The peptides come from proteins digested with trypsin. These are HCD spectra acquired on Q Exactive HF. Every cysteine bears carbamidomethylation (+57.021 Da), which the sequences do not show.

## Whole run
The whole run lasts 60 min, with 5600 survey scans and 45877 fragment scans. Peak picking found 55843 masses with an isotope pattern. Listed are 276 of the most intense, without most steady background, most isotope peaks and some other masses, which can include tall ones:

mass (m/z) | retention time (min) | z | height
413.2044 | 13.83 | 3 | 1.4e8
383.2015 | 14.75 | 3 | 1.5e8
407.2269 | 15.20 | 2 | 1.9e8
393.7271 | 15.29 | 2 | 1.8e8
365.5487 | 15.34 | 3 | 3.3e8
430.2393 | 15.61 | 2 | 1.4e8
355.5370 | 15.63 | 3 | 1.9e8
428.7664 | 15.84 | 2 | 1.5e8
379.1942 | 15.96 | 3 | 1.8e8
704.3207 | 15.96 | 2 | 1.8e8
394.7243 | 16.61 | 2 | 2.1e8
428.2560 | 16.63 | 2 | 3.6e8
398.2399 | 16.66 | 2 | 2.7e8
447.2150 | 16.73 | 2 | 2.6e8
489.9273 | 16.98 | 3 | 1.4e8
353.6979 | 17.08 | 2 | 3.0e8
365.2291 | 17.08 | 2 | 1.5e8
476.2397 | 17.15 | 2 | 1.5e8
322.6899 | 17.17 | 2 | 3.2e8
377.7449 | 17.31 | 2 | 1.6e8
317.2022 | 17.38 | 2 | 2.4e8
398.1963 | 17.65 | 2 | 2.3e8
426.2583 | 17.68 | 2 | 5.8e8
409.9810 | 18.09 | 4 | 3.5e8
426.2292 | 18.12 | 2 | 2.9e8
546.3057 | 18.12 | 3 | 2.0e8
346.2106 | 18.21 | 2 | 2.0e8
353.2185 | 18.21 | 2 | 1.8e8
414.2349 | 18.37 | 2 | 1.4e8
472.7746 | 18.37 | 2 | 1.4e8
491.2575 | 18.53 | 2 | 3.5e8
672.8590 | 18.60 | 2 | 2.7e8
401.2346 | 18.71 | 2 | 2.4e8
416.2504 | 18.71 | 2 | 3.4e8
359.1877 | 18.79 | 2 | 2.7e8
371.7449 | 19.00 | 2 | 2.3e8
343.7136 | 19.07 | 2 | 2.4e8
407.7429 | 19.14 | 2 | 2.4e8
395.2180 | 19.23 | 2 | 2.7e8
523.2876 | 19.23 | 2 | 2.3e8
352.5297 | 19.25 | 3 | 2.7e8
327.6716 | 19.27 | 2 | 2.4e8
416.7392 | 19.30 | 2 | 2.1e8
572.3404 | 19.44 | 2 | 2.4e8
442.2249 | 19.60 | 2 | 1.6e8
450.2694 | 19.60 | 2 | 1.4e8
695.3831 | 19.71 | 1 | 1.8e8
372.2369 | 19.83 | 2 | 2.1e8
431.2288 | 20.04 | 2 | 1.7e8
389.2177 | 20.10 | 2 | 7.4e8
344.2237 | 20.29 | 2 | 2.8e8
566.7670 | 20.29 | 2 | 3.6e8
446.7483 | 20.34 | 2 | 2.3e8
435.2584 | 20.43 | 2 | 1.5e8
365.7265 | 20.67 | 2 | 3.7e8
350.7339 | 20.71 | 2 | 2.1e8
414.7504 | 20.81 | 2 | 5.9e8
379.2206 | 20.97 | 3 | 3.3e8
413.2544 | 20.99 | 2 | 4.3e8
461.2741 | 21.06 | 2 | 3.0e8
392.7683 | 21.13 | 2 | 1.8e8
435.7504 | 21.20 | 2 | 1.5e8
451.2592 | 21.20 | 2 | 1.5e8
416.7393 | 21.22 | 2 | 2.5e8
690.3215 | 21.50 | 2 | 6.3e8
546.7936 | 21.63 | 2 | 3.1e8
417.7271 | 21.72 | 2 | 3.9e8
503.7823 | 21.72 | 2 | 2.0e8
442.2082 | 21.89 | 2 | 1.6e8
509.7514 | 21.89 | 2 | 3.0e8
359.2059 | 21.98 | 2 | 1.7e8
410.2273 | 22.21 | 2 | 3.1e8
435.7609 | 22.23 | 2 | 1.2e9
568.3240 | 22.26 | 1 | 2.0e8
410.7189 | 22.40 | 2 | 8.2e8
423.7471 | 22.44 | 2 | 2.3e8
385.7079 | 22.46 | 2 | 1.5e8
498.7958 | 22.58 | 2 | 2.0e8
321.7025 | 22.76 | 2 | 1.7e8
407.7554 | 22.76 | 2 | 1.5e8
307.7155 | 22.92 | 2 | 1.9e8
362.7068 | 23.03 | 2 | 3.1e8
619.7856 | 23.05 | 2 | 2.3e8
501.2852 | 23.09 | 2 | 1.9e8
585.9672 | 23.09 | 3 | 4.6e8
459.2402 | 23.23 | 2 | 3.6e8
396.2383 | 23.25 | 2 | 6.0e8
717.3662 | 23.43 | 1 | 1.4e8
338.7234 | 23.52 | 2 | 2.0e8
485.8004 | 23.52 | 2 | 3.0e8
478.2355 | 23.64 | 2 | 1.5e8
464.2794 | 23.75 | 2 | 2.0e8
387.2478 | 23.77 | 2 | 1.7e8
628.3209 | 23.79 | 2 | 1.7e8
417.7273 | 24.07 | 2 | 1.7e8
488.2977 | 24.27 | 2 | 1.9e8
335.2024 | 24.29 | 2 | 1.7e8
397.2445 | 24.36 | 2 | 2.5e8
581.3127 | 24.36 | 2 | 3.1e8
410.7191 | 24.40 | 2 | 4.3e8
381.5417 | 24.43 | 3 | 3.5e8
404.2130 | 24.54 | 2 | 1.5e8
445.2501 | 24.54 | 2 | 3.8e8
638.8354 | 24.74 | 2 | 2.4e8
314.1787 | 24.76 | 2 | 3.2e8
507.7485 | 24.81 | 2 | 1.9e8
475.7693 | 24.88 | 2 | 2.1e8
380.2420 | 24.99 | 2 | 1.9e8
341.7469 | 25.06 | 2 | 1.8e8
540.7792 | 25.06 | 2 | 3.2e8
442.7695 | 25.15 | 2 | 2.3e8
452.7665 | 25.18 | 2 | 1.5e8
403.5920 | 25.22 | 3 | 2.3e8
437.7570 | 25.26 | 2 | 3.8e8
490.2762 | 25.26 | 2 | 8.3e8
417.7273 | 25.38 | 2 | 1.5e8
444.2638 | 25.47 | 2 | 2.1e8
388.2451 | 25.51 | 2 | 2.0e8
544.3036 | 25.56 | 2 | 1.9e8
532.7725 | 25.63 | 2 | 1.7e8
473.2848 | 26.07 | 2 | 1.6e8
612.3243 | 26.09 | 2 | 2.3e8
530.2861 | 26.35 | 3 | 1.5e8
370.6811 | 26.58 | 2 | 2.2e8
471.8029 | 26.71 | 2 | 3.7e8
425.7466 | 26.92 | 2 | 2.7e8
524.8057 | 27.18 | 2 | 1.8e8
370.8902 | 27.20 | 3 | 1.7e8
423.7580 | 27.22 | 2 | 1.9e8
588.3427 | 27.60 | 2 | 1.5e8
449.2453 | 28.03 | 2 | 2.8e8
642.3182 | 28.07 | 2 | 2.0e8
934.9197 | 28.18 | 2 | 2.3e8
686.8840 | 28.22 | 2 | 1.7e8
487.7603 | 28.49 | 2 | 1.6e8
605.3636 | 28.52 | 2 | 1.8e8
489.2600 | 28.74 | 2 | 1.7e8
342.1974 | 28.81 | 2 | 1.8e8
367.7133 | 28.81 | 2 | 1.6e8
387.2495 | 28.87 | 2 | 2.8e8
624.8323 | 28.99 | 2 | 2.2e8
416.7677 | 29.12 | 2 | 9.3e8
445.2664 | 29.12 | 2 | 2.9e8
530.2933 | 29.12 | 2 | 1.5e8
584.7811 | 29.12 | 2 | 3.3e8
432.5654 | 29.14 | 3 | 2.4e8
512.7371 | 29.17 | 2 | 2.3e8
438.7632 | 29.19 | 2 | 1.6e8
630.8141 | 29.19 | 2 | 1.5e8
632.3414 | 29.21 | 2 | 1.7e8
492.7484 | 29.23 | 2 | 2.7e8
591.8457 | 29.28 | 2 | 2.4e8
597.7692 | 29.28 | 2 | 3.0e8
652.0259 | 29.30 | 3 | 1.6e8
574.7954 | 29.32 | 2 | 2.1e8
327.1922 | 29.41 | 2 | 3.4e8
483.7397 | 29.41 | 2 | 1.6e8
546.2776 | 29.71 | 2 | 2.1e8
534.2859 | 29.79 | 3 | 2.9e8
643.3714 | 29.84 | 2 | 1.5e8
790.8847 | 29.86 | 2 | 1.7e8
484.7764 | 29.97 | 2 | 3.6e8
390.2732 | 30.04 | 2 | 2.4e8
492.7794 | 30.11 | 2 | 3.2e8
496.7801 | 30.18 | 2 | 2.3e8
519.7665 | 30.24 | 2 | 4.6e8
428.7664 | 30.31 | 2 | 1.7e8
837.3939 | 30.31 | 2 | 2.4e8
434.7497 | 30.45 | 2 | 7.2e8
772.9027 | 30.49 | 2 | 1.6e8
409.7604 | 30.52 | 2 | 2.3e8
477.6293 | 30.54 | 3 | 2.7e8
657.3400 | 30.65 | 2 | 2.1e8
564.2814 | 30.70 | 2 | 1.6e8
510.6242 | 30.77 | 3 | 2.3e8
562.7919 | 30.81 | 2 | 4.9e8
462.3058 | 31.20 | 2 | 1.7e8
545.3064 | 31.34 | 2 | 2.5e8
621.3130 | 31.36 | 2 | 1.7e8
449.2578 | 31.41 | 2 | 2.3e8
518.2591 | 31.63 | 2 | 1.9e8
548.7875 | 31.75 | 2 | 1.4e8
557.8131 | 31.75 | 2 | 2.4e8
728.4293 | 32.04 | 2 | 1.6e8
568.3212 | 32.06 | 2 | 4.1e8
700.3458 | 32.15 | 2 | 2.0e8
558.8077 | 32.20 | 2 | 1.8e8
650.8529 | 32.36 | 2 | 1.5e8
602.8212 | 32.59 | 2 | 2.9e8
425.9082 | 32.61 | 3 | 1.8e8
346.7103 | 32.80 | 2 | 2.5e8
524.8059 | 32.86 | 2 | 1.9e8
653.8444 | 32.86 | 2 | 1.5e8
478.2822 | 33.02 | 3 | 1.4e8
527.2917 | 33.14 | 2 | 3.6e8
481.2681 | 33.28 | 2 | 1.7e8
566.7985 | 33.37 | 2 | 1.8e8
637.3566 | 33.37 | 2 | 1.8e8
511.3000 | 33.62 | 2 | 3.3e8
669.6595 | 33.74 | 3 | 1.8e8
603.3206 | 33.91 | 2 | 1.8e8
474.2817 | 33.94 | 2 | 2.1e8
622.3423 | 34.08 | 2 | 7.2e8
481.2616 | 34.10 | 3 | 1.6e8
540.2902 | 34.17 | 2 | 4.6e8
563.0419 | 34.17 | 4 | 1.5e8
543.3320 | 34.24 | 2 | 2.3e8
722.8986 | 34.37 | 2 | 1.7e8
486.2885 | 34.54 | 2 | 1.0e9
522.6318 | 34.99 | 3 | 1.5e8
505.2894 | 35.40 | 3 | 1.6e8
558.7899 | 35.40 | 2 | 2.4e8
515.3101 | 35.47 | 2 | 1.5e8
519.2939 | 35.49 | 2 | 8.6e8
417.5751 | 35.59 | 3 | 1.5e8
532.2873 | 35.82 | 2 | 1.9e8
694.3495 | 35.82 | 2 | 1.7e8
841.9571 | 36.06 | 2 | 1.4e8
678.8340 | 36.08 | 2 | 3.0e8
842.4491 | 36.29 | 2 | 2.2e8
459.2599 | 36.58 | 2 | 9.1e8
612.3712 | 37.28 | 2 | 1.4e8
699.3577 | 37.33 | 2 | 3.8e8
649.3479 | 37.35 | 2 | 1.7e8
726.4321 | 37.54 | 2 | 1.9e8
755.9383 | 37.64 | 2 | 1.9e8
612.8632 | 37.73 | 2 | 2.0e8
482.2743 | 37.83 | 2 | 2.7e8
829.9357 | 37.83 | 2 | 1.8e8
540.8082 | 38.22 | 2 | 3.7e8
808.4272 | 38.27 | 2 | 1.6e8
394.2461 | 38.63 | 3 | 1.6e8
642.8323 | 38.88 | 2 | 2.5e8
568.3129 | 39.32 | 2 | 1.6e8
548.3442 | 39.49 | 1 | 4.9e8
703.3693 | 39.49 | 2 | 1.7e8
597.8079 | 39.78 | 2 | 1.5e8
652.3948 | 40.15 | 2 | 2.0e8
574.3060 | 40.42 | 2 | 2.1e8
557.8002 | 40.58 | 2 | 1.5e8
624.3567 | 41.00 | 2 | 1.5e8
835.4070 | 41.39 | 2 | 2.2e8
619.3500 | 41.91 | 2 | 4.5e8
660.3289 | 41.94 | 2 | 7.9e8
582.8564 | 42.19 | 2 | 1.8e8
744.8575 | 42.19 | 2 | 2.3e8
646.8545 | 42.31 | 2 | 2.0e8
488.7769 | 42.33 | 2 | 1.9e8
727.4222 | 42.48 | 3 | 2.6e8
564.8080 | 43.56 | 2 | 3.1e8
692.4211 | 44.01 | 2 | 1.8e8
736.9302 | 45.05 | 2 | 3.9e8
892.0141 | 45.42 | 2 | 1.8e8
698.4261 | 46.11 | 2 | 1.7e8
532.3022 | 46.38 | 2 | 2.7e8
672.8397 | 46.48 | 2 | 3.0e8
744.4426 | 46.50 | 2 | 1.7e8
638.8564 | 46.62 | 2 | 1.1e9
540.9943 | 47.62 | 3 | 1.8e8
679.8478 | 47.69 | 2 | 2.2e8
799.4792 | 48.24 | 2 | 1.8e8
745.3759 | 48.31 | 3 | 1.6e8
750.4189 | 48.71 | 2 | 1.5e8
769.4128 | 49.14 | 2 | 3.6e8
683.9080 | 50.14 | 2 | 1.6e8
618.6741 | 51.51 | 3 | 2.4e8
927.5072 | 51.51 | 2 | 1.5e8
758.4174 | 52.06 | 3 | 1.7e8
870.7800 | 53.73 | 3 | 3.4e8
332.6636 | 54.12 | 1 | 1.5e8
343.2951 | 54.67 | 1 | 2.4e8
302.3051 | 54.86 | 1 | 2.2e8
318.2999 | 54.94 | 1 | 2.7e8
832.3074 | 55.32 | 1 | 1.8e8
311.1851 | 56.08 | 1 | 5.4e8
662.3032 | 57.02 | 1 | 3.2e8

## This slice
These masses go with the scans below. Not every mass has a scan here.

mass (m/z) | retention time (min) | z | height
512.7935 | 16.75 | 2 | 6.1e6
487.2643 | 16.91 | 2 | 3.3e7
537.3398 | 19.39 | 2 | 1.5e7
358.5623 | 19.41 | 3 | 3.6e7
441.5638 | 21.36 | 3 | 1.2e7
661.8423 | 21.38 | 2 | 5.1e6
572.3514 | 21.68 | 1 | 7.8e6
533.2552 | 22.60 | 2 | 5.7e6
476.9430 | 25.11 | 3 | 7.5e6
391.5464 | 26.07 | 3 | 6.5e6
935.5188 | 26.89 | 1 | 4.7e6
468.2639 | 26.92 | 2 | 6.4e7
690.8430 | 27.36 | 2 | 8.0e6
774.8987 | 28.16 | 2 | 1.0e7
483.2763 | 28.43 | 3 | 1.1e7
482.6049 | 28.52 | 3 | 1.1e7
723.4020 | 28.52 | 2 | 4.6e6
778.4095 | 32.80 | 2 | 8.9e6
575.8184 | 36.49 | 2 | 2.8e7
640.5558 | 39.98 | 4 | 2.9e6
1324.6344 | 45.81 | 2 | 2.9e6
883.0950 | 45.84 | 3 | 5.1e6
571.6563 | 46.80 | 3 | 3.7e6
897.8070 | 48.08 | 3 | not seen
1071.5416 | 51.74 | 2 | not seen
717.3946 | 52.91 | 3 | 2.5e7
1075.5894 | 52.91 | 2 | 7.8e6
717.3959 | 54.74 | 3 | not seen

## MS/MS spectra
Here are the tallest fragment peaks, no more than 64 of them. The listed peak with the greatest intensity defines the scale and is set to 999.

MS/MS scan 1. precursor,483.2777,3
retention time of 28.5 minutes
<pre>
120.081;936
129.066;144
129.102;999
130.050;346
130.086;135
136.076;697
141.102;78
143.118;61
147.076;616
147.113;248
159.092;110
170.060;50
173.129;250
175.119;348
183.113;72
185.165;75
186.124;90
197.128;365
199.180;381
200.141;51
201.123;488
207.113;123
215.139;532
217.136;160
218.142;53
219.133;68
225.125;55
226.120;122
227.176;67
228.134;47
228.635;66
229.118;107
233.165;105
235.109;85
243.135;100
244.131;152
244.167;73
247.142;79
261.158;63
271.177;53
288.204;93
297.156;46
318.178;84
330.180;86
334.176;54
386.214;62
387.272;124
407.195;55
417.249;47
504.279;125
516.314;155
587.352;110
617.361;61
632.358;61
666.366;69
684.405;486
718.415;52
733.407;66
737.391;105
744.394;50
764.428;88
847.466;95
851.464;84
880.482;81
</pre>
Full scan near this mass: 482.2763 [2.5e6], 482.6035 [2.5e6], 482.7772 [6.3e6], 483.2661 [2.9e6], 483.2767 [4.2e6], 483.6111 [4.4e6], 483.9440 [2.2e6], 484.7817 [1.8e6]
Candidates, best first:
1) EILDKYPAEVLR as its M+2 isotope	90%
Ion assignments: {"136.076": "immonium Y", "215.139": "a2", "684.405": "y6", "175.119": "y1", "516.314": "y4", "387.272": "y3", "587.352": "y5", "243.135": "b2", "847.466": "y7", "288.204": "y2", "225.125": "b2-H2O", "407.195": "int DKY", "271.177": "y2-NH3", "744.394": "b6-H2O"}

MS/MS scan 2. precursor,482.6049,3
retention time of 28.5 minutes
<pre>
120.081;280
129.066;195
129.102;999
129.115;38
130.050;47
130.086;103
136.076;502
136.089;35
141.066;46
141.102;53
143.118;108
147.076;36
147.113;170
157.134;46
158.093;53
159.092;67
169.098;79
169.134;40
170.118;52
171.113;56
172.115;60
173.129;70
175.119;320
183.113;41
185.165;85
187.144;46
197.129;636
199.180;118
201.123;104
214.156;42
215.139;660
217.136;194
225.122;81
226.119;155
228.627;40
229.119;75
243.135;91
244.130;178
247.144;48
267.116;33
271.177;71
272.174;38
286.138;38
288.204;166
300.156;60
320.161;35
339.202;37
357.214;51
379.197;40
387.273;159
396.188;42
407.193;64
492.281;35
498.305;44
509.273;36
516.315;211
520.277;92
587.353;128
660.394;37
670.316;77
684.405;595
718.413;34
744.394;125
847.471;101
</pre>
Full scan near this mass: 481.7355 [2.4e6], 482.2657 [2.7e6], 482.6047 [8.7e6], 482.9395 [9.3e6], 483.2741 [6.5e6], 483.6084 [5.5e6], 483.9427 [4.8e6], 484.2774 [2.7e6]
Candidates, best first:
1) EILDKYPAEVLR	99%
Ion assignments: {"215.139": "a2", "684.405": "y6", "136.076": "immonium Y", "175.119": "y1", "516.315": "y4", "288.204": "y2", "387.273": "y3", "587.353": "y5", "744.394": "b6-H2O", "847.471": "y7", "520.277": "int LDKY", "243.135": "b2", "225.122": "b2-H2O", "271.177": "y2-NH3", "407.193": "int DKY", "300.156": "int AEV", "158.093": "y1-NH3", "357.214": "int LDK", "498.305": "y4-H2O", "129.115": "immonium R"}

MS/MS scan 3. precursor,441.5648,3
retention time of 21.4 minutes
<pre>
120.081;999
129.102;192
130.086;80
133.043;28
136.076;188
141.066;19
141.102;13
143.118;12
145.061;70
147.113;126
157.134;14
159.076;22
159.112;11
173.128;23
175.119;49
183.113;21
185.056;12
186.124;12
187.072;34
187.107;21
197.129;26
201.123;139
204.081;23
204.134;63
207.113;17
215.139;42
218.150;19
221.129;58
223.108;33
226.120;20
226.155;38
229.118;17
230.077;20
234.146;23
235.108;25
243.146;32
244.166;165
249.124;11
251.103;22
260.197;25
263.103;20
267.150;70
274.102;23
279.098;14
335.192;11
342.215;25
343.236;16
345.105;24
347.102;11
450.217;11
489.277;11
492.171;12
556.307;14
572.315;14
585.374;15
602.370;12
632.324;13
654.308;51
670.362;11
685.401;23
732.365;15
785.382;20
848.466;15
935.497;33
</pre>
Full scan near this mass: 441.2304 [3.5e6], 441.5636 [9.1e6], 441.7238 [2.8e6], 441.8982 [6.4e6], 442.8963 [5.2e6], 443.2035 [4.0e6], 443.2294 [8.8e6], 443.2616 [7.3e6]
Candidates, best first:
1) SGELSYLRPDGK as its M+1 isotope	90%
Ion assignments: {"129.102": "y1-H2O", "136.076": "immonium Y", "147.113": "y1", "130.086": "y1-NH3", "145.061": "b2", "204.134": "y2", "935.497": "y8", "685.401": "y6", "274.102": "b3", "187.107": "y2-NH3", "848.466": "y7", "572.315": "y5", "186.124": "y2-H2O"}

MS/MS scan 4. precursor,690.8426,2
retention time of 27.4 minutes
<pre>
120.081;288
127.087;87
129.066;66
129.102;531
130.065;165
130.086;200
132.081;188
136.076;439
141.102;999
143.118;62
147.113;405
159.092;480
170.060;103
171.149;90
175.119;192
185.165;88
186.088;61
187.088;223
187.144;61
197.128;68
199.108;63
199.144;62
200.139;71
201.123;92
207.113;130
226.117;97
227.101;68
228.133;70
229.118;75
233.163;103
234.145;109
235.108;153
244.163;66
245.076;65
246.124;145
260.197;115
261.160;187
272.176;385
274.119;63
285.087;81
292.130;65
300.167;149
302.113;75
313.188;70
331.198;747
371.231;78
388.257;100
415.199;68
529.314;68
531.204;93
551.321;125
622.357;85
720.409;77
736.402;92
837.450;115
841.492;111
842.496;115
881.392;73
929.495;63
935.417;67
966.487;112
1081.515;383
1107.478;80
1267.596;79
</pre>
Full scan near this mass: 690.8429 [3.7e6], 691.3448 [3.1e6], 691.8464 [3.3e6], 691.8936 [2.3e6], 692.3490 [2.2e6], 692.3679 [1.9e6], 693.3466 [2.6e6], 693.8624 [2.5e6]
Candidates, best first:
1) IWDETNAYQIK	99%
Ion assignments: {"129.102": "y1-H2O", "159.092": "immonium W", "136.076": "immonium Y", "147.113": "y1", "272.176": "a2", "1081.515": "y9", "130.086": "y1-NH3", "300.167": "b2", "551.321": "y4", "837.450": "y7", "260.197": "y2", "966.487": "y8", "388.257": "y3", "736.402": "y6", "622.357": "y5", "1267.596": "y10", "371.231": "y3-NH3", "415.199": "b3"}

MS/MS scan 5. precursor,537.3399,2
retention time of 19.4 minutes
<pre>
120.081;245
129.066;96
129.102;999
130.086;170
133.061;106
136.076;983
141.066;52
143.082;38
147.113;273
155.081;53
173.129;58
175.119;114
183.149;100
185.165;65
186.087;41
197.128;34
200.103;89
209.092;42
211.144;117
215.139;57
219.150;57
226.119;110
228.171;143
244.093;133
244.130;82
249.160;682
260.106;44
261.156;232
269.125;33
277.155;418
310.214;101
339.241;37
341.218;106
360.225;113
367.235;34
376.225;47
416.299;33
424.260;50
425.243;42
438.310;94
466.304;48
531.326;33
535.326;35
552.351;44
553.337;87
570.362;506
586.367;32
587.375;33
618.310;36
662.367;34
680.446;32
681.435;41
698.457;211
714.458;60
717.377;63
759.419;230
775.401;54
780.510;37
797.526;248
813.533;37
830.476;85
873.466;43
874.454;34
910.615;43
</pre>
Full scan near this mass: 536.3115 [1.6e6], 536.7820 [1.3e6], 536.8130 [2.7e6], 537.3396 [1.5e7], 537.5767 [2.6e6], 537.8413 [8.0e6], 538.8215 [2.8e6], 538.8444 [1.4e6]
Candidates, best first:
1) YLVKPIVNK	99%
Ion assignments: {"129.102": "y1-H2O", "136.076": "immonium Y", "249.160": "a2", "570.362": "y5", "277.155": "b2", "147.113": "y1", "797.526": "y7", "261.156": "y2", "698.457": "y6", "130.086": "y1-NH3", "228.171": "int VK", "211.144": "int PI", "360.225": "y3", "341.218": "y6-NH3++", "310.214": "int PIV", "183.149": "int PI-CO", "438.310": "int LVKP", "553.337": "y5-NH3", "244.130": "y2-NH3", "714.458": "b6", "376.225": "b3", "910.615": "y8", "681.435": "y6-NH3", "339.241": "int KPI"}

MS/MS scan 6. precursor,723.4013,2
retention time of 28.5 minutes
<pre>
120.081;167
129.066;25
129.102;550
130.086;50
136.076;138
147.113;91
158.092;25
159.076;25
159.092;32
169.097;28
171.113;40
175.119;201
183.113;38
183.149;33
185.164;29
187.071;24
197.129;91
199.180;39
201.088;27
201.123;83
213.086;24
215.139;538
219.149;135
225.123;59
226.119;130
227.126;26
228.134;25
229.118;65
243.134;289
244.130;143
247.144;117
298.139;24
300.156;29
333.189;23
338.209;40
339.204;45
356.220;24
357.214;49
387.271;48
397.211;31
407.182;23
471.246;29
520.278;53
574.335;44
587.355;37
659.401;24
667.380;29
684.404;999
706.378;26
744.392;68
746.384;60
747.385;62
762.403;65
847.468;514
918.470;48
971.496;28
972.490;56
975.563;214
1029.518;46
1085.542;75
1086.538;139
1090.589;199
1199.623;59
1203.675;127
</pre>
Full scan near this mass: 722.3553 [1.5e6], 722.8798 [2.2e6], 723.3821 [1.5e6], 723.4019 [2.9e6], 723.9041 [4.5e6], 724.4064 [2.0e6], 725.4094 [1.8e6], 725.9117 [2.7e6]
The same neutral mass as scan 2, in a different charge state and at about the same time. Recurring here: scan 2's b2, y1, y3, y5, y6 and y7.
Candidates, best first:
1) EILDKYPAEVLR	99%
Ion assignments: {"684.404": "y6", "215.139": "a2", "847.468": "y7", "243.134": "b2", "975.563": "y8", "175.119": "y1", "1090.589": "y9", "244.130": "int DK", "136.076": "immonium Y", "1203.675": "y10", "201.123": "int LD-CO", "744.392": "b6-H2O", "762.403": "b6", "229.118": "int LD", "225.123": "b2-H2O", "520.278": "int LDKY", "357.214": "int LDK", "387.271": "y3", "338.209": "b3-H2O", "587.355": "y5", "397.211": "int PAEV", "300.156": "int AEV", "471.246": "b4", "667.380": "y6-NH3", "169.097": "int PA", "201.088": "int AE", "158.092": "y1-NH3", "356.220": "b3", "298.139": "int PAE"}

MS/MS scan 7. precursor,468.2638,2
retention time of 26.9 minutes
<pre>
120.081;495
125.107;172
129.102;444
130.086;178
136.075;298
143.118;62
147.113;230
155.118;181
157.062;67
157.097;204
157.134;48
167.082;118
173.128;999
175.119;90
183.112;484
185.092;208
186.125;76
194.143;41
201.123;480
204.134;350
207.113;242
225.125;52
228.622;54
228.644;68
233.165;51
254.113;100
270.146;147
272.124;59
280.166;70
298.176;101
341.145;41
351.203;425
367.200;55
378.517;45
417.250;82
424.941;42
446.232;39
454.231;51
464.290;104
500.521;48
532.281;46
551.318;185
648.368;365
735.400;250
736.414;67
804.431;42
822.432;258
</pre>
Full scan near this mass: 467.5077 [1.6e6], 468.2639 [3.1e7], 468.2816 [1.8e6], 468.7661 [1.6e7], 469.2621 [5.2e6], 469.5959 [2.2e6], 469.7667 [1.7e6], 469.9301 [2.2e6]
Candidates, best first:
1) LSSPSLFGK	99%
Ion assignments: {"173.128": "a2", "120.081": "immonium F", "183.112": "b2-H2O", "201.123": "b2", "129.102": "y1-H2O", "351.203": "y3", "648.368": "y6", "204.134": "y2", "822.432": "y8", "735.400": "y7", "147.113": "y1", "185.092": "int SP", "157.097": "int SP-CO", "551.318": "y5", "130.086": "y1-NH3", "270.146": "b3-H2O", "167.082": "int SP-H2O", "464.290": "y4", "298.176": "int PSL", "254.113": "int SSP-H2O", "186.125": "y2-H2O", "280.166": "int PSL-H2O", "272.124": "int SSP", "367.200": "b4-H2O", "454.231": "b5-H2O", "804.431": "y8-H2O"}

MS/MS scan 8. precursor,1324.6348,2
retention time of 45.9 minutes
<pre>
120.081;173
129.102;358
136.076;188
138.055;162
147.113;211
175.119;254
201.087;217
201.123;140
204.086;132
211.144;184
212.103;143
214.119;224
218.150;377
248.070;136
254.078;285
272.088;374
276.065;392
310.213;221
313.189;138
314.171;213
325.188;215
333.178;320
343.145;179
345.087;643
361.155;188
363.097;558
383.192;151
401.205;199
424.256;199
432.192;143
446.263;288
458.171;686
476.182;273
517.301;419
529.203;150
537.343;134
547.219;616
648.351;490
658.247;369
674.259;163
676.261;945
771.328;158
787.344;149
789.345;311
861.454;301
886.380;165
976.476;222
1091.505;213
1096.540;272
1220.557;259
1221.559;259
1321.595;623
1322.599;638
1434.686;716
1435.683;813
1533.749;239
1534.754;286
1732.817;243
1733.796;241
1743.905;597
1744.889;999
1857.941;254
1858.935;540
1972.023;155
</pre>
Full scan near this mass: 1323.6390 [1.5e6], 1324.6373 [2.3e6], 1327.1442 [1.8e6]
Candidates, best first:
1) DCSLAEINPLVITEDDNVMALDAK as its M+2 isotope	90%
2) DCSLAEIN(deam)PLVITEDDNVMALDAK as its M+1 isotope	5%
Either deamidation, or the instrument picked a heavier isotope.
Ion assignments (top candidate): {"676.261": "b6", "1435.683": "y13 13C", "1434.686": "y13", "458.171": "b4-H2O", "345.087": "b3-H2O", "1322.599": "y12 13C", "1321.595": "y12", "547.219": "b5", "363.097": "b3", "1858.935": "y17 13C", "517.301": "y5", "276.065": "b2", "218.150": "y2", "658.247": "b6-H2O", "129.102": "y1-H2O", "333.178": "y3", "789.345": "b7", "861.454": "y8", "446.263": "y4", "1534.754": "y14 13C", "476.182": "b4", "1221.559": "y11 13C", "1220.557": "y11", "1857.941": "y17", "1533.749": "y14", "214.119": "int NV", "976.476": "y9", "310.213": "int PLV", "201.087": "int AE", "325.188": "int INP", "1091.505": "y10", "314.171": "int LAE", "147.113": "y1", "424.256": "int NPLV", "401.205": "int SLAE", "361.155": "int CSL", "211.144": "int PL", "343.145": "int CSL-H2O", "771.328": "b7-H2O", "529.203": "b5-H2O", "432.192": "int CSLA", "212.103": "int NP", "201.123": "y2-NH3", "248.070": "a2"}

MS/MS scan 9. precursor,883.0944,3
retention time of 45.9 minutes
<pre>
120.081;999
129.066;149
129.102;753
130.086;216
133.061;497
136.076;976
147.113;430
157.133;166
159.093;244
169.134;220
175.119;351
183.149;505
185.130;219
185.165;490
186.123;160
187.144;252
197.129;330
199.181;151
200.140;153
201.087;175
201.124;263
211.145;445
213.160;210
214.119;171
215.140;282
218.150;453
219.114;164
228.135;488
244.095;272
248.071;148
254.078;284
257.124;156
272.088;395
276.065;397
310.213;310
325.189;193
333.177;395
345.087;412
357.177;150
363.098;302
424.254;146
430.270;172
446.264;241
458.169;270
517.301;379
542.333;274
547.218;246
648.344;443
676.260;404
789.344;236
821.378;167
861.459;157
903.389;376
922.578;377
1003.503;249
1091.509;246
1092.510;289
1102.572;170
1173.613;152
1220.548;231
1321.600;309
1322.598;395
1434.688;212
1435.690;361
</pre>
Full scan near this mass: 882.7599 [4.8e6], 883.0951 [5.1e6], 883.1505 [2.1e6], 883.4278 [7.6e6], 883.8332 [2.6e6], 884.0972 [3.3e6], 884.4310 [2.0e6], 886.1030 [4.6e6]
Candidates, best first:
1) DCSLAEINPLVITEDDNVMALDAK as its M+1 isotope	99%
Ion assignments: {"129.102": "y1-H2O", "218.150": "y2", "648.344": "y6", "147.113": "y1", "345.087": "b3-H2O", "676.260": "b6", "276.065": "b2", "333.177": "y3", "1322.598": "y12 13C", "517.301": "y5", "903.389": "b8", "1435.690": "y13 13C", "310.213": "int PLV", "1321.600": "y12", "363.098": "b3", "1092.510": "y10 13C", "458.169": "b4-H2O", "201.124": "y2-NH3", "547.218": "b5", "1091.509": "y10", "446.264": "y4", "789.344": "b7", "1220.548": "y11", "130.086": "y1-NH3", "1434.688": "y13", "325.189": "int INP", "861.459": "y8", "200.140": "y2-H2O", "357.177": "int EIN", "248.071": "a2", "424.254": "int NPLV"}

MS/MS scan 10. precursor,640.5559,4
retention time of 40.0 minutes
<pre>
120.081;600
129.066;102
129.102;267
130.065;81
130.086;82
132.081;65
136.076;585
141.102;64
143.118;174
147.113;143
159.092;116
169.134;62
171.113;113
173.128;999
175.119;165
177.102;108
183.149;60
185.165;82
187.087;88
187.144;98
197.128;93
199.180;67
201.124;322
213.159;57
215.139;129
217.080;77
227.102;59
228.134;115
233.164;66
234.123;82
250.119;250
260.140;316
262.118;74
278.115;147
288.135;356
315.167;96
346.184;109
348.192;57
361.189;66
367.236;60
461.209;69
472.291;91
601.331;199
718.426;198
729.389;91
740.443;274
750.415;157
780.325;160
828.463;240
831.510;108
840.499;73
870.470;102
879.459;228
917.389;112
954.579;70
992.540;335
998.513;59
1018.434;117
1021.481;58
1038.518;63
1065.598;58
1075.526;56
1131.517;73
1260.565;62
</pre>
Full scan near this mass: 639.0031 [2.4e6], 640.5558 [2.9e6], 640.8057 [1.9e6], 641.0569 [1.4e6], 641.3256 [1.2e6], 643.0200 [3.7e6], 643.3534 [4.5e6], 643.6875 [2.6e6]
Candidates, best first:
1) SLNYGGIGMVIGHEITHGFDDNGR	90%
Ion assignments: {"173.128": "a2", "120.081": "immonium F", "136.076": "immonium Y", "288.135": "int GMV", "201.124": "b2", "175.119": "y1", "780.325": "y7", "278.115": "int YGG", "1018.434": "y9", "228.134": "int GGI", "917.389": "y8", "346.184": "y3", "315.167": "b3", "1131.517": "y10", "461.209": "y4", "1260.565": "y11"}

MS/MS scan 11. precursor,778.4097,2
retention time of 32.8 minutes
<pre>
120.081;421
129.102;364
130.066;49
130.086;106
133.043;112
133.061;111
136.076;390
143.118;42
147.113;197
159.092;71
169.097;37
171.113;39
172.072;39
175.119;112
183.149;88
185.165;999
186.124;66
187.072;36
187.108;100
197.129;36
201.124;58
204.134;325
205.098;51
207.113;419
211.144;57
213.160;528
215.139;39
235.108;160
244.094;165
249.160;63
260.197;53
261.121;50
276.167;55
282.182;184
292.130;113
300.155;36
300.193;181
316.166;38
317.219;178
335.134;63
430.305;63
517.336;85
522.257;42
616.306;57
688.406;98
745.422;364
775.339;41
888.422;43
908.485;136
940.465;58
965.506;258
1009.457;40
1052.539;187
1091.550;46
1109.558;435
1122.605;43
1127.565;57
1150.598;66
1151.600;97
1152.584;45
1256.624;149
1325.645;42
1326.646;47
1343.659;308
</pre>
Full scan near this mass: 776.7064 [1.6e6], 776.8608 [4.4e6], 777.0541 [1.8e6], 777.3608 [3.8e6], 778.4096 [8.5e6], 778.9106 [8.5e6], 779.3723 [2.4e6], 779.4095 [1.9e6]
Candidates, best first:
1) IVSFGSGYGGNSLLGK	99%
Ion assignments: {"185.165": "a2", "213.160": "b2", "1109.558": "y12", "120.081": "immonium F", "207.113": "int SF-CO", "136.076": "immonium Y", "745.422": "y8", "129.102": "y1-H2O", "204.134": "y2", "1343.659": "y14", "965.506": "y10", "147.113": "y1", "1052.539": "y11", "282.182": "b3-H2O", "300.193": "b3", "317.219": "y3", "235.108": "int SF", "1256.624": "y13", "908.485": "y9", "292.130": "int SFG", "130.086": "y1-NH3", "187.108": "y2-NH3", "688.406": "y7", "517.336": "y5", "186.124": "y2-H2O", "335.134": "int GYGG", "430.305": "y4", "201.124": "int SL", "205.098": "int FG", "1326.646": "y14-H2O 13C", "1091.550": "y12-H2O", "1325.645": "y14-H2O", "143.118": "int LG-CO", "171.113": "int LG", "172.072": "int GN"}

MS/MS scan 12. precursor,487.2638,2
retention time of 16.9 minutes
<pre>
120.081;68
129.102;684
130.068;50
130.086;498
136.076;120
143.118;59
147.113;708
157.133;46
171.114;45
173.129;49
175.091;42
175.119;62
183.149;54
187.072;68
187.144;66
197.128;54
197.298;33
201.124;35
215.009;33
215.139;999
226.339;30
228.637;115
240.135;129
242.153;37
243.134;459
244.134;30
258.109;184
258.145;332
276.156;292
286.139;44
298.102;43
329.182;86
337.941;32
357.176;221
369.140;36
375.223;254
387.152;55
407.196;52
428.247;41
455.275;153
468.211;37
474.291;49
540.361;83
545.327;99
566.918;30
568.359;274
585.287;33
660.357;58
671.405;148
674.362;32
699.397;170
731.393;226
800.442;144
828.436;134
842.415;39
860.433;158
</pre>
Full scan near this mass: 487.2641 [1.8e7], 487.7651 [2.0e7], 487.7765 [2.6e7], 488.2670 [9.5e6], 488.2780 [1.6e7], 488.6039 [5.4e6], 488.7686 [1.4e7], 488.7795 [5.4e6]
Candidates, best first:
1) IEADAVVEK	99%
Ion assignments: {"215.139": "a2", "147.113": "y1", "129.102": "y1-H2O", "130.086": "y1-NH3", "243.134": "b2", "258.145": "y2-H2O", "276.156": "y2", "375.223": "y3", "731.393": "y7", "357.176": "int ADAV", "258.109": "int ADA", "860.433": "y8", "545.327": "y5", "187.072": "int AD", "143.118": "int AV-CO", "660.357": "y6", "387.152": "int EADA", "474.291": "y4", "171.114": "int AV", "286.139": "int DAV", "842.415": "y8-H2O"}

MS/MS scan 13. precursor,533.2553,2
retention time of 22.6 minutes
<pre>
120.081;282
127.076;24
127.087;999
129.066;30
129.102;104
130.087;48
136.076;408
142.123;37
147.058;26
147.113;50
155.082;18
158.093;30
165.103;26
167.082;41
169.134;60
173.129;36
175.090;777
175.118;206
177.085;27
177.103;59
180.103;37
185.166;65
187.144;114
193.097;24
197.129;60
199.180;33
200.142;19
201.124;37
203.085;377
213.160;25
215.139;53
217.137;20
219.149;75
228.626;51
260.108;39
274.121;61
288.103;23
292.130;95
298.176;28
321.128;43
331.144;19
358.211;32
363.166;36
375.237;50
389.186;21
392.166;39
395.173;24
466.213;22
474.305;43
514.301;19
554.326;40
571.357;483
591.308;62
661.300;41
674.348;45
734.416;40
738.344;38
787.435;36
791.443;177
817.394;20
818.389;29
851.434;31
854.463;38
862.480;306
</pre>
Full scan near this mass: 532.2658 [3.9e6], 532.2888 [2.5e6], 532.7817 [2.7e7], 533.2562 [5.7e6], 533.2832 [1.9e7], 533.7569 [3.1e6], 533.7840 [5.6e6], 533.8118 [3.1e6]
Candidates, best first: none found

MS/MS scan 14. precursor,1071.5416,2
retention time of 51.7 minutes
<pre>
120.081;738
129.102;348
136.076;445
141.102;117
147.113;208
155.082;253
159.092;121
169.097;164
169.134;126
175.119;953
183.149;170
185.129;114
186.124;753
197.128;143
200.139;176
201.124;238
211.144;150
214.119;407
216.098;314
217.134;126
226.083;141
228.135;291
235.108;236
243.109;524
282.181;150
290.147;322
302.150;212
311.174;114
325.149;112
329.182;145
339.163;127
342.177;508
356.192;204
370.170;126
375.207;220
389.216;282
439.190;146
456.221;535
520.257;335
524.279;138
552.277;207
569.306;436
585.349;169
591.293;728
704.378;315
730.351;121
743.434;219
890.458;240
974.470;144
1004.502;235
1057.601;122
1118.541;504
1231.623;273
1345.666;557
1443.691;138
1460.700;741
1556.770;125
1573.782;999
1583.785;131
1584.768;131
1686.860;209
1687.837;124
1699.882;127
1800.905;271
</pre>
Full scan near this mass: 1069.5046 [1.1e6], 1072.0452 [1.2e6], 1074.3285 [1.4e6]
Candidates, best first: unknown

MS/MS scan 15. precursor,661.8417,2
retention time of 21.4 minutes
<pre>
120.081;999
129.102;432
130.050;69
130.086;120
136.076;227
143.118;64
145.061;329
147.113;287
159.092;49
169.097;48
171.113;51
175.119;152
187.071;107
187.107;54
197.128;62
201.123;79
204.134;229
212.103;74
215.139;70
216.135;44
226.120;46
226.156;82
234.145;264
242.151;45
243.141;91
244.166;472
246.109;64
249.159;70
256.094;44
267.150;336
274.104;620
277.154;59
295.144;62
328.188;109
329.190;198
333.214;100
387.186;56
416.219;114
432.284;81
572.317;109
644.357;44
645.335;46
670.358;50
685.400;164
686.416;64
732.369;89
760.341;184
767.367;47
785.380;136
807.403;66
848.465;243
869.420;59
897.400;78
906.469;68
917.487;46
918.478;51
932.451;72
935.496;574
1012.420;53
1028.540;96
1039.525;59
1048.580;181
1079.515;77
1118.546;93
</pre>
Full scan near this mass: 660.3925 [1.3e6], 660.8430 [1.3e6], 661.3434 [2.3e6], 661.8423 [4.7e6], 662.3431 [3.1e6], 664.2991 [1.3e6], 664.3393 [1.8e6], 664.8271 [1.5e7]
Candidates, best first:
1) SGELSYLRPDGK as its M+1 isotope	90%
Ion assignments: {"274.104": "b3", "935.496": "y8", "129.102": "y1-H2O", "145.061": "b2", "147.113": "y1", "848.465": "y7", "204.134": "y2", "136.076": "immonium Y", "1048.580": "y9", "685.400": "y6", "130.086": "y1-NH3", "416.219": "y4", "572.317": "y5", "187.071": "int GE", "1118.546": "b10", "201.123": "int LS", "249.159": "int YL-CO", "906.469": "b8", "246.109": "a3", "277.154": "int YL", "387.186": "b4", "187.107": "y2-NH3", "918.478": "y8-NH3", "917.487": "y8-H2O", "256.094": "b3-H2O"}

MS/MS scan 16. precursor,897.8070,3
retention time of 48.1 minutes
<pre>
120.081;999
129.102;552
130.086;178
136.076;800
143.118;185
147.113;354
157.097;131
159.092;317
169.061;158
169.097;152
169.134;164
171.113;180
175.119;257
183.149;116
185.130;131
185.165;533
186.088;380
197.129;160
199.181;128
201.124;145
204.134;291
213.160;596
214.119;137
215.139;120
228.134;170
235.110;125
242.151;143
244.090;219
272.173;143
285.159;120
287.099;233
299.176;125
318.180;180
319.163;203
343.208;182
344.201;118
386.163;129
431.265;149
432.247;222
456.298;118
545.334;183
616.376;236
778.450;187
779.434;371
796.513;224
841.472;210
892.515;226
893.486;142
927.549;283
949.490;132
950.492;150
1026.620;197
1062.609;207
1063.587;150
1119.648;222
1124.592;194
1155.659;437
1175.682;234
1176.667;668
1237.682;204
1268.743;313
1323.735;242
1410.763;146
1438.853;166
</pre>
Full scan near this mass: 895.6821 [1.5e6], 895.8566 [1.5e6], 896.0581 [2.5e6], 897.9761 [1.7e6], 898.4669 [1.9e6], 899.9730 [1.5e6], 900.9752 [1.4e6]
Candidates, best first:
1) VLMFGWEFPPHILGGLGTASYGLTK	75%
2) anything else	25%
Ion assignments: {"120.081": "immonium F", "136.076": "immonium Y", "213.160": "b2", "129.102": "y1-H2O", "185.165": "a2", "147.113": "y1", "159.092": "immonium W", "841.472": "y17++", "1237.682": "y13", "1124.592": "y12", "130.086": "y1-NH3", "228.134": "int LGG", "201.124": "y4-NH3++", "285.159": "int GGLG", "344.201": "b3"}

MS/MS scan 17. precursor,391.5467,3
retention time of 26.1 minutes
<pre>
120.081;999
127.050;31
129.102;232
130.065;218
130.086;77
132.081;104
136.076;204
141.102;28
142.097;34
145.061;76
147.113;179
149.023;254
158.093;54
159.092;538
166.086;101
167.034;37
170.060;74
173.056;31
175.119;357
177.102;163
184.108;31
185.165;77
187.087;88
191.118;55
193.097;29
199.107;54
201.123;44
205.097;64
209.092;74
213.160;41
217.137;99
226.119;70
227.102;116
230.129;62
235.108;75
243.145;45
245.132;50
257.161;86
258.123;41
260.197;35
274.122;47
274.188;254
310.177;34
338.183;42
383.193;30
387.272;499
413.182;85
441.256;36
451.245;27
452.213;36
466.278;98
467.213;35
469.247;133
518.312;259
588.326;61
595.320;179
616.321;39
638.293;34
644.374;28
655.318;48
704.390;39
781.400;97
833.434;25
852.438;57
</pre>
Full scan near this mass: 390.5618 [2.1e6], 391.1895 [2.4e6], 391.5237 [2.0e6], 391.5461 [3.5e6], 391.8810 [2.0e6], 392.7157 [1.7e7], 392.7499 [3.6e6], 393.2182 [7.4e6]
Candidates, best first:
1) NKPEWMIVR	99%
Ion assignments: {"159.092": "immonium W", "387.272": "y3", "175.119": "y1", "518.312": "y4", "274.188": "y2", "257.161": "y2-NH3", "413.182": "int PEW", "226.119": "b2-NH3", "158.093": "y1-NH3", "655.318": "b5", "243.145": "b2", "704.390": "y5", "452.213": "b4-NH3", "638.293": "b5-NH3", "833.434": "y6"}

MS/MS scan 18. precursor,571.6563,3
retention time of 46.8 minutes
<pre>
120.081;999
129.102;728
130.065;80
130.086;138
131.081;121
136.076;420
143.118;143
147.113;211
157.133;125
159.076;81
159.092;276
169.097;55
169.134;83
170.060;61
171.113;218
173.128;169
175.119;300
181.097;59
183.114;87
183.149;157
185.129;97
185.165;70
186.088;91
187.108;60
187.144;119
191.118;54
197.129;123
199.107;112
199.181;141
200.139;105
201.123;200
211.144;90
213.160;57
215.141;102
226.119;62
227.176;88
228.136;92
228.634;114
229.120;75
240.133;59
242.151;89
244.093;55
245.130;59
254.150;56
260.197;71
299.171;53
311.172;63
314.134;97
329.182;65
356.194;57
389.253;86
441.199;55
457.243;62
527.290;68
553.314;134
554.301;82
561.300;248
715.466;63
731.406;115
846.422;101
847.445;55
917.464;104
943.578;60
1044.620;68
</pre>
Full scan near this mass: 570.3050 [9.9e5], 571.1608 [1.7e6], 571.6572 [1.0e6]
Candidates, best first:
1) SALGIGALLADGLGDTIR	90%
Ion assignments: {"175.119": "y1", "561.300": "y5", "131.081": "a2", "731.406": "y7", "917.464": "y9", "846.422": "y8", "389.253": "y3", "159.076": "b2", "329.182": "b4", "311.172": "b4-H2O", "254.150": "b3-H2O"}

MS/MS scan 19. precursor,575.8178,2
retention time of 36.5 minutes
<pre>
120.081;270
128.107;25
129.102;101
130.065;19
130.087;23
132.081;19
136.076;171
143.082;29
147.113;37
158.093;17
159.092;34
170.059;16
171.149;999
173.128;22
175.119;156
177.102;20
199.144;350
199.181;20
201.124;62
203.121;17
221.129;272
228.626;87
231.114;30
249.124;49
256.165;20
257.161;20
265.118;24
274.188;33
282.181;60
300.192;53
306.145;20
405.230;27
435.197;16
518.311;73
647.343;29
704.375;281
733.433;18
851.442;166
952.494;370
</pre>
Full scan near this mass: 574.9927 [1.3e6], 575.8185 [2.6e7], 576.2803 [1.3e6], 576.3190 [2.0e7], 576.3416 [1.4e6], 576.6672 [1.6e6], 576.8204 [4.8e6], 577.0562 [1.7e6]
Candidates, best first:
1) VVTFGEIMVR	99%
Ion assignments: {"171.149": "a2", "952.494": "y8", "199.144": "b2", "704.375": "y6", "221.129": "int TF-CO", "120.081": "immonium F", "851.442": "y7", "175.119": "y1", "518.311": "y4", "201.124": "int VT", "282.181": "b3-H2O", "300.192": "b3", "249.124": "int TF", "274.188": "y2", "231.114": "int MV", "405.230": "y3", "173.128": "int VT-CO", "306.145": "int TFG", "257.161": "y2-NH3", "158.093": "y1-NH3", "203.121": "int MV-CO"}

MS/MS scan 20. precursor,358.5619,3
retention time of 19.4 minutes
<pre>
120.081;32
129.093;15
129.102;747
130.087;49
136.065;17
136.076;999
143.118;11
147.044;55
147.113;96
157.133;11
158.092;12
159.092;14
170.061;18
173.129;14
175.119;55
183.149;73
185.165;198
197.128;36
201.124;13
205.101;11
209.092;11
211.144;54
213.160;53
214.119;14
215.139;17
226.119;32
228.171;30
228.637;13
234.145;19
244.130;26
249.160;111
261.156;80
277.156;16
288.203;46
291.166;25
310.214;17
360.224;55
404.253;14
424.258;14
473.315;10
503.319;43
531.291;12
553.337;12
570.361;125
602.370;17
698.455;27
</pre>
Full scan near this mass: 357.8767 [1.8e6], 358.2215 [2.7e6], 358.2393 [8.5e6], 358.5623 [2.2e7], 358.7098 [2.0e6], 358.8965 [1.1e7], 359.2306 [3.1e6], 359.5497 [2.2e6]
Same neutral mass as scan 5, in a different charge state and at about the same time. Shared peaks include that scan's b2, y1, y2, y3, y5 and y6.
Candidates, best first:
1) YLVKPIVNK	99%
Ion assignments: {"136.076": "immonium Y", "129.102": "y1-H2O", "185.165": "int LV-CO", "570.361": "y5", "249.160": "a2", "147.113": "y1", "261.156": "y2", "183.149": "int PI-CO", "360.224": "y3", "211.144": "int PI", "213.160": "int LV", "130.087": "y1-NH3", "228.171": "int VK", "698.455": "y6", "244.130": "y2-NH3", "310.214": "int PIV", "277.156": "b2", "214.119": "int VN", "424.258": "int PIVN", "553.337": "y5-NH3"}

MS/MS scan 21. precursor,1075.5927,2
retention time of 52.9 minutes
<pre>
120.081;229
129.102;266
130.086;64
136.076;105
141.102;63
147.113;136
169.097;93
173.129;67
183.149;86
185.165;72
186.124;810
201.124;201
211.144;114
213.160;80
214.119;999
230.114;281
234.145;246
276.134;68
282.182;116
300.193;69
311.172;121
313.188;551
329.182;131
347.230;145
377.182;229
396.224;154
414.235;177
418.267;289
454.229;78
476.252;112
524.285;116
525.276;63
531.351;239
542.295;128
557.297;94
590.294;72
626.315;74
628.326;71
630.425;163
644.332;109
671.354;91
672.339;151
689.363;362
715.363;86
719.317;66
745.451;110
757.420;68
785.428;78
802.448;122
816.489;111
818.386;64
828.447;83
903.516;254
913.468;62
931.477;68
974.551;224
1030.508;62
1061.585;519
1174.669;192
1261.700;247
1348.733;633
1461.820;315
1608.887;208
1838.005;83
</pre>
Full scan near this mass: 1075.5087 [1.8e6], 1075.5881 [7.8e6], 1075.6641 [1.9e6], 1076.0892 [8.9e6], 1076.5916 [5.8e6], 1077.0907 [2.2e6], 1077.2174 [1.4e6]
Candidates, best first:
1) NVVTQFISSLSASADVLALSK	99%
Ion assignments: {"214.119": "b2", "186.124": "a2", "1348.733": "y14", "313.188": "b3", "1061.585": "y11", "689.363": "b6", "1461.820": "y15", "418.267": "y4", "230.114": "int TQ", "129.102": "y1-H2O", "903.516": "y9", "1261.700": "y13", "234.145": "y2", "531.351": "y5", "120.081": "immonium F", "377.182": "int TQF", "974.551": "y10", "1608.887": "y16", "201.124": "int VT", "1174.669": "y12", "414.235": "b4", "630.425": "y6", "396.224": "b4-H2O", "672.339": "b6-NH3", "347.230": "y3", "147.113": "y1", "329.182": "int VTQ", "542.295": "b5", "802.448": "b7", "311.172": "int VTQ-H2O", "282.182": "int VVT-H2O", "524.285": "b5-H2O", "476.252": "int VTQF", "816.489": "y8", "745.451": "y7", "671.354": "b6-H2O", "1838.005": "y18", "213.160": "int VL", "785.428": "b7-NH3", "185.165": "int VL-CO", "300.193": "int VVT", "276.134": "int QF", "173.129": "int VT-CO", "130.086": "y1-NH3"}

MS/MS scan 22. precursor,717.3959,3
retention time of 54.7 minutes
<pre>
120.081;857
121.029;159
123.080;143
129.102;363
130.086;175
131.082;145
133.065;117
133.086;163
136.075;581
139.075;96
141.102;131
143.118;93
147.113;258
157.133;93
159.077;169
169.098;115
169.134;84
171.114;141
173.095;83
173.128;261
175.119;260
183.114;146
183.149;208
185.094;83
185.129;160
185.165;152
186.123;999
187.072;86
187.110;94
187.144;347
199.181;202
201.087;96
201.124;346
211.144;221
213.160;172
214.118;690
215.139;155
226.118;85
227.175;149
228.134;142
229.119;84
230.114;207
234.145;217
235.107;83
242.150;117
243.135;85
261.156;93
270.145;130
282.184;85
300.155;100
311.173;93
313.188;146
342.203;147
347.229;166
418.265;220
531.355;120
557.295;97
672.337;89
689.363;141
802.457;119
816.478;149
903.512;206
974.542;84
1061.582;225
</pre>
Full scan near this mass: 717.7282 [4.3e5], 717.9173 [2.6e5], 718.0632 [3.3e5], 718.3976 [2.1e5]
Same neutral mass as scan 21, at another charge, but 2 min later. The peaks in common include scan 21's y2, y3, y4, y5, y8, y9, y10 and y11.
Candidates, best first:
1) NVVTQFISSLSASADVLALSK	99%
Ion assignments: {"186.123": "a2", "120.081": "immonium F", "214.118": "b2", "129.102": "y1-H2O", "201.124": "y4-NH3++", "147.113": "y1", "1061.582": "y11", "418.265": "y4", "234.145": "y2", "230.114": "int TQ", "903.512": "y9", "130.086": "y1-NH3", "213.160": "int VL", "159.077": "int SA", "347.229": "y3", "185.129": "int LA", "185.165": "int VL-CO", "816.478": "y8", "313.188": "b3", "131.082": "int SA-CO", "689.363": "b6", "531.355": "y5", "157.133": "int LA-CO", "672.337": "b6-NH3", "187.072": "int AD", "974.542": "y10"}

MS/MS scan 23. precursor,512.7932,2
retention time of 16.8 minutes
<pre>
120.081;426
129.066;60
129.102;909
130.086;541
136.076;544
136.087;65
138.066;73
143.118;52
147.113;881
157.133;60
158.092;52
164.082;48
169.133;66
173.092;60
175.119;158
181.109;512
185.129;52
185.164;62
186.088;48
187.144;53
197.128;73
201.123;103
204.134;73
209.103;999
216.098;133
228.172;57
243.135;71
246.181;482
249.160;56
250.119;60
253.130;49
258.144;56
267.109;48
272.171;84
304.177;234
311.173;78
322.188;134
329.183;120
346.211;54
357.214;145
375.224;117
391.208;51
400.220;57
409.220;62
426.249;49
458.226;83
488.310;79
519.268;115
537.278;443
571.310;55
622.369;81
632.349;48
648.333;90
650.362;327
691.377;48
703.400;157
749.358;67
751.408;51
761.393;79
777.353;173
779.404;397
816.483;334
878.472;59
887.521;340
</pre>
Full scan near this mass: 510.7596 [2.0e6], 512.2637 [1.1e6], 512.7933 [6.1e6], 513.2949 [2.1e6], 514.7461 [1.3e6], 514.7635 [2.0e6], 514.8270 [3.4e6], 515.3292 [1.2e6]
Candidates, best first:
1) HALSQIEVK	99%
Ion assignments: {"209.103": "b2", "129.102": "y1-H2O", "147.113": "y1", "130.086": "y1-NH3", "181.109": "a2", "246.181": "y2", "537.278": "b5", "779.404": "b7", "887.521": "y8", "816.483": "y7", "650.362": "b6", "304.177": "b3-H2O", "703.400": "y6", "357.214": "y3-H2O", "322.188": "b3", "216.098": "int SQ", "329.183": "int LSQ", "375.224": "y3", "519.268": "b5-H2O", "201.123": "int LS", "458.226": "int SQIE", "622.369": "a6", "488.310": "y4", "761.393": "b7-H2O", "311.173": "int LSQ-H2O", "243.135": "int IE", "409.220": "b4", "157.133": "int AL-CO", "878.472": "b8", "400.220": "int ALSQ", "228.172": "y2-H2O", "185.129": "int AL", "391.208": "b4-H2O", "751.408": "a7", "632.349": "b6-H2O"}

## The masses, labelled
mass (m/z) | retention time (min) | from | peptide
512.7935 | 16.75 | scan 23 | HALSQIEVK
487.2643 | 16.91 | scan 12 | IEADAVVEK
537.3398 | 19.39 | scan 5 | YLVKPIVNK
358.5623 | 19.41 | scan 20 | YLVKPIVNK
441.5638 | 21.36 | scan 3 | SGELSYLRPDGK as its M+1 isotope
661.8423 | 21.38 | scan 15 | SGELSYLRPDGK as its M+1 isotope
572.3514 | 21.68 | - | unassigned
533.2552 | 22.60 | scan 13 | unassigned
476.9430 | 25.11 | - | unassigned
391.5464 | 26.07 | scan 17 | NKPEWMIVR
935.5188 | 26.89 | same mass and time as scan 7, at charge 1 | LSSPSLFGK
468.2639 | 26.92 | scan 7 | LSSPSLFGK
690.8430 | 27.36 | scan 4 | IWDETNAYQIK
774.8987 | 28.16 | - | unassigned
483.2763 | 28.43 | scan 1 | EILDKYPAEVLR as its M+2 isotope
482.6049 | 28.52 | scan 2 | EILDKYPAEVLR
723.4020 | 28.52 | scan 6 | EILDKYPAEVLR
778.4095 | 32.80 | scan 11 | IVSFGSGYGGNSLLGK
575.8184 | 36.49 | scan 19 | VVTFGEIMVR
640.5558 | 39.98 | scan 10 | SLNYGGIGMVIGHEITHGFDDNGR
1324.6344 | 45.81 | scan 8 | DCSLAEINPLVITEDDNVMALDAK as its M+2 isotope
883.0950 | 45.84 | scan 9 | DCSLAEINPLVITEDDNVMALDAK as its M+1 isotope
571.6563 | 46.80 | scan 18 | SALGIGALLADGLGDTIR
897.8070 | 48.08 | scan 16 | VLMFGWEFPPHILGGLGTASYGLTK (uncertain)
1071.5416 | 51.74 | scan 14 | unassigned
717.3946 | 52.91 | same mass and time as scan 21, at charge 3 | NVVTQFISSLSASADVLALSK
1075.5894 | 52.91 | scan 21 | NVVTQFISSLSASADVLALSK
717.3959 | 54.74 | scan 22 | NVVTQFISSLSASADVLALSK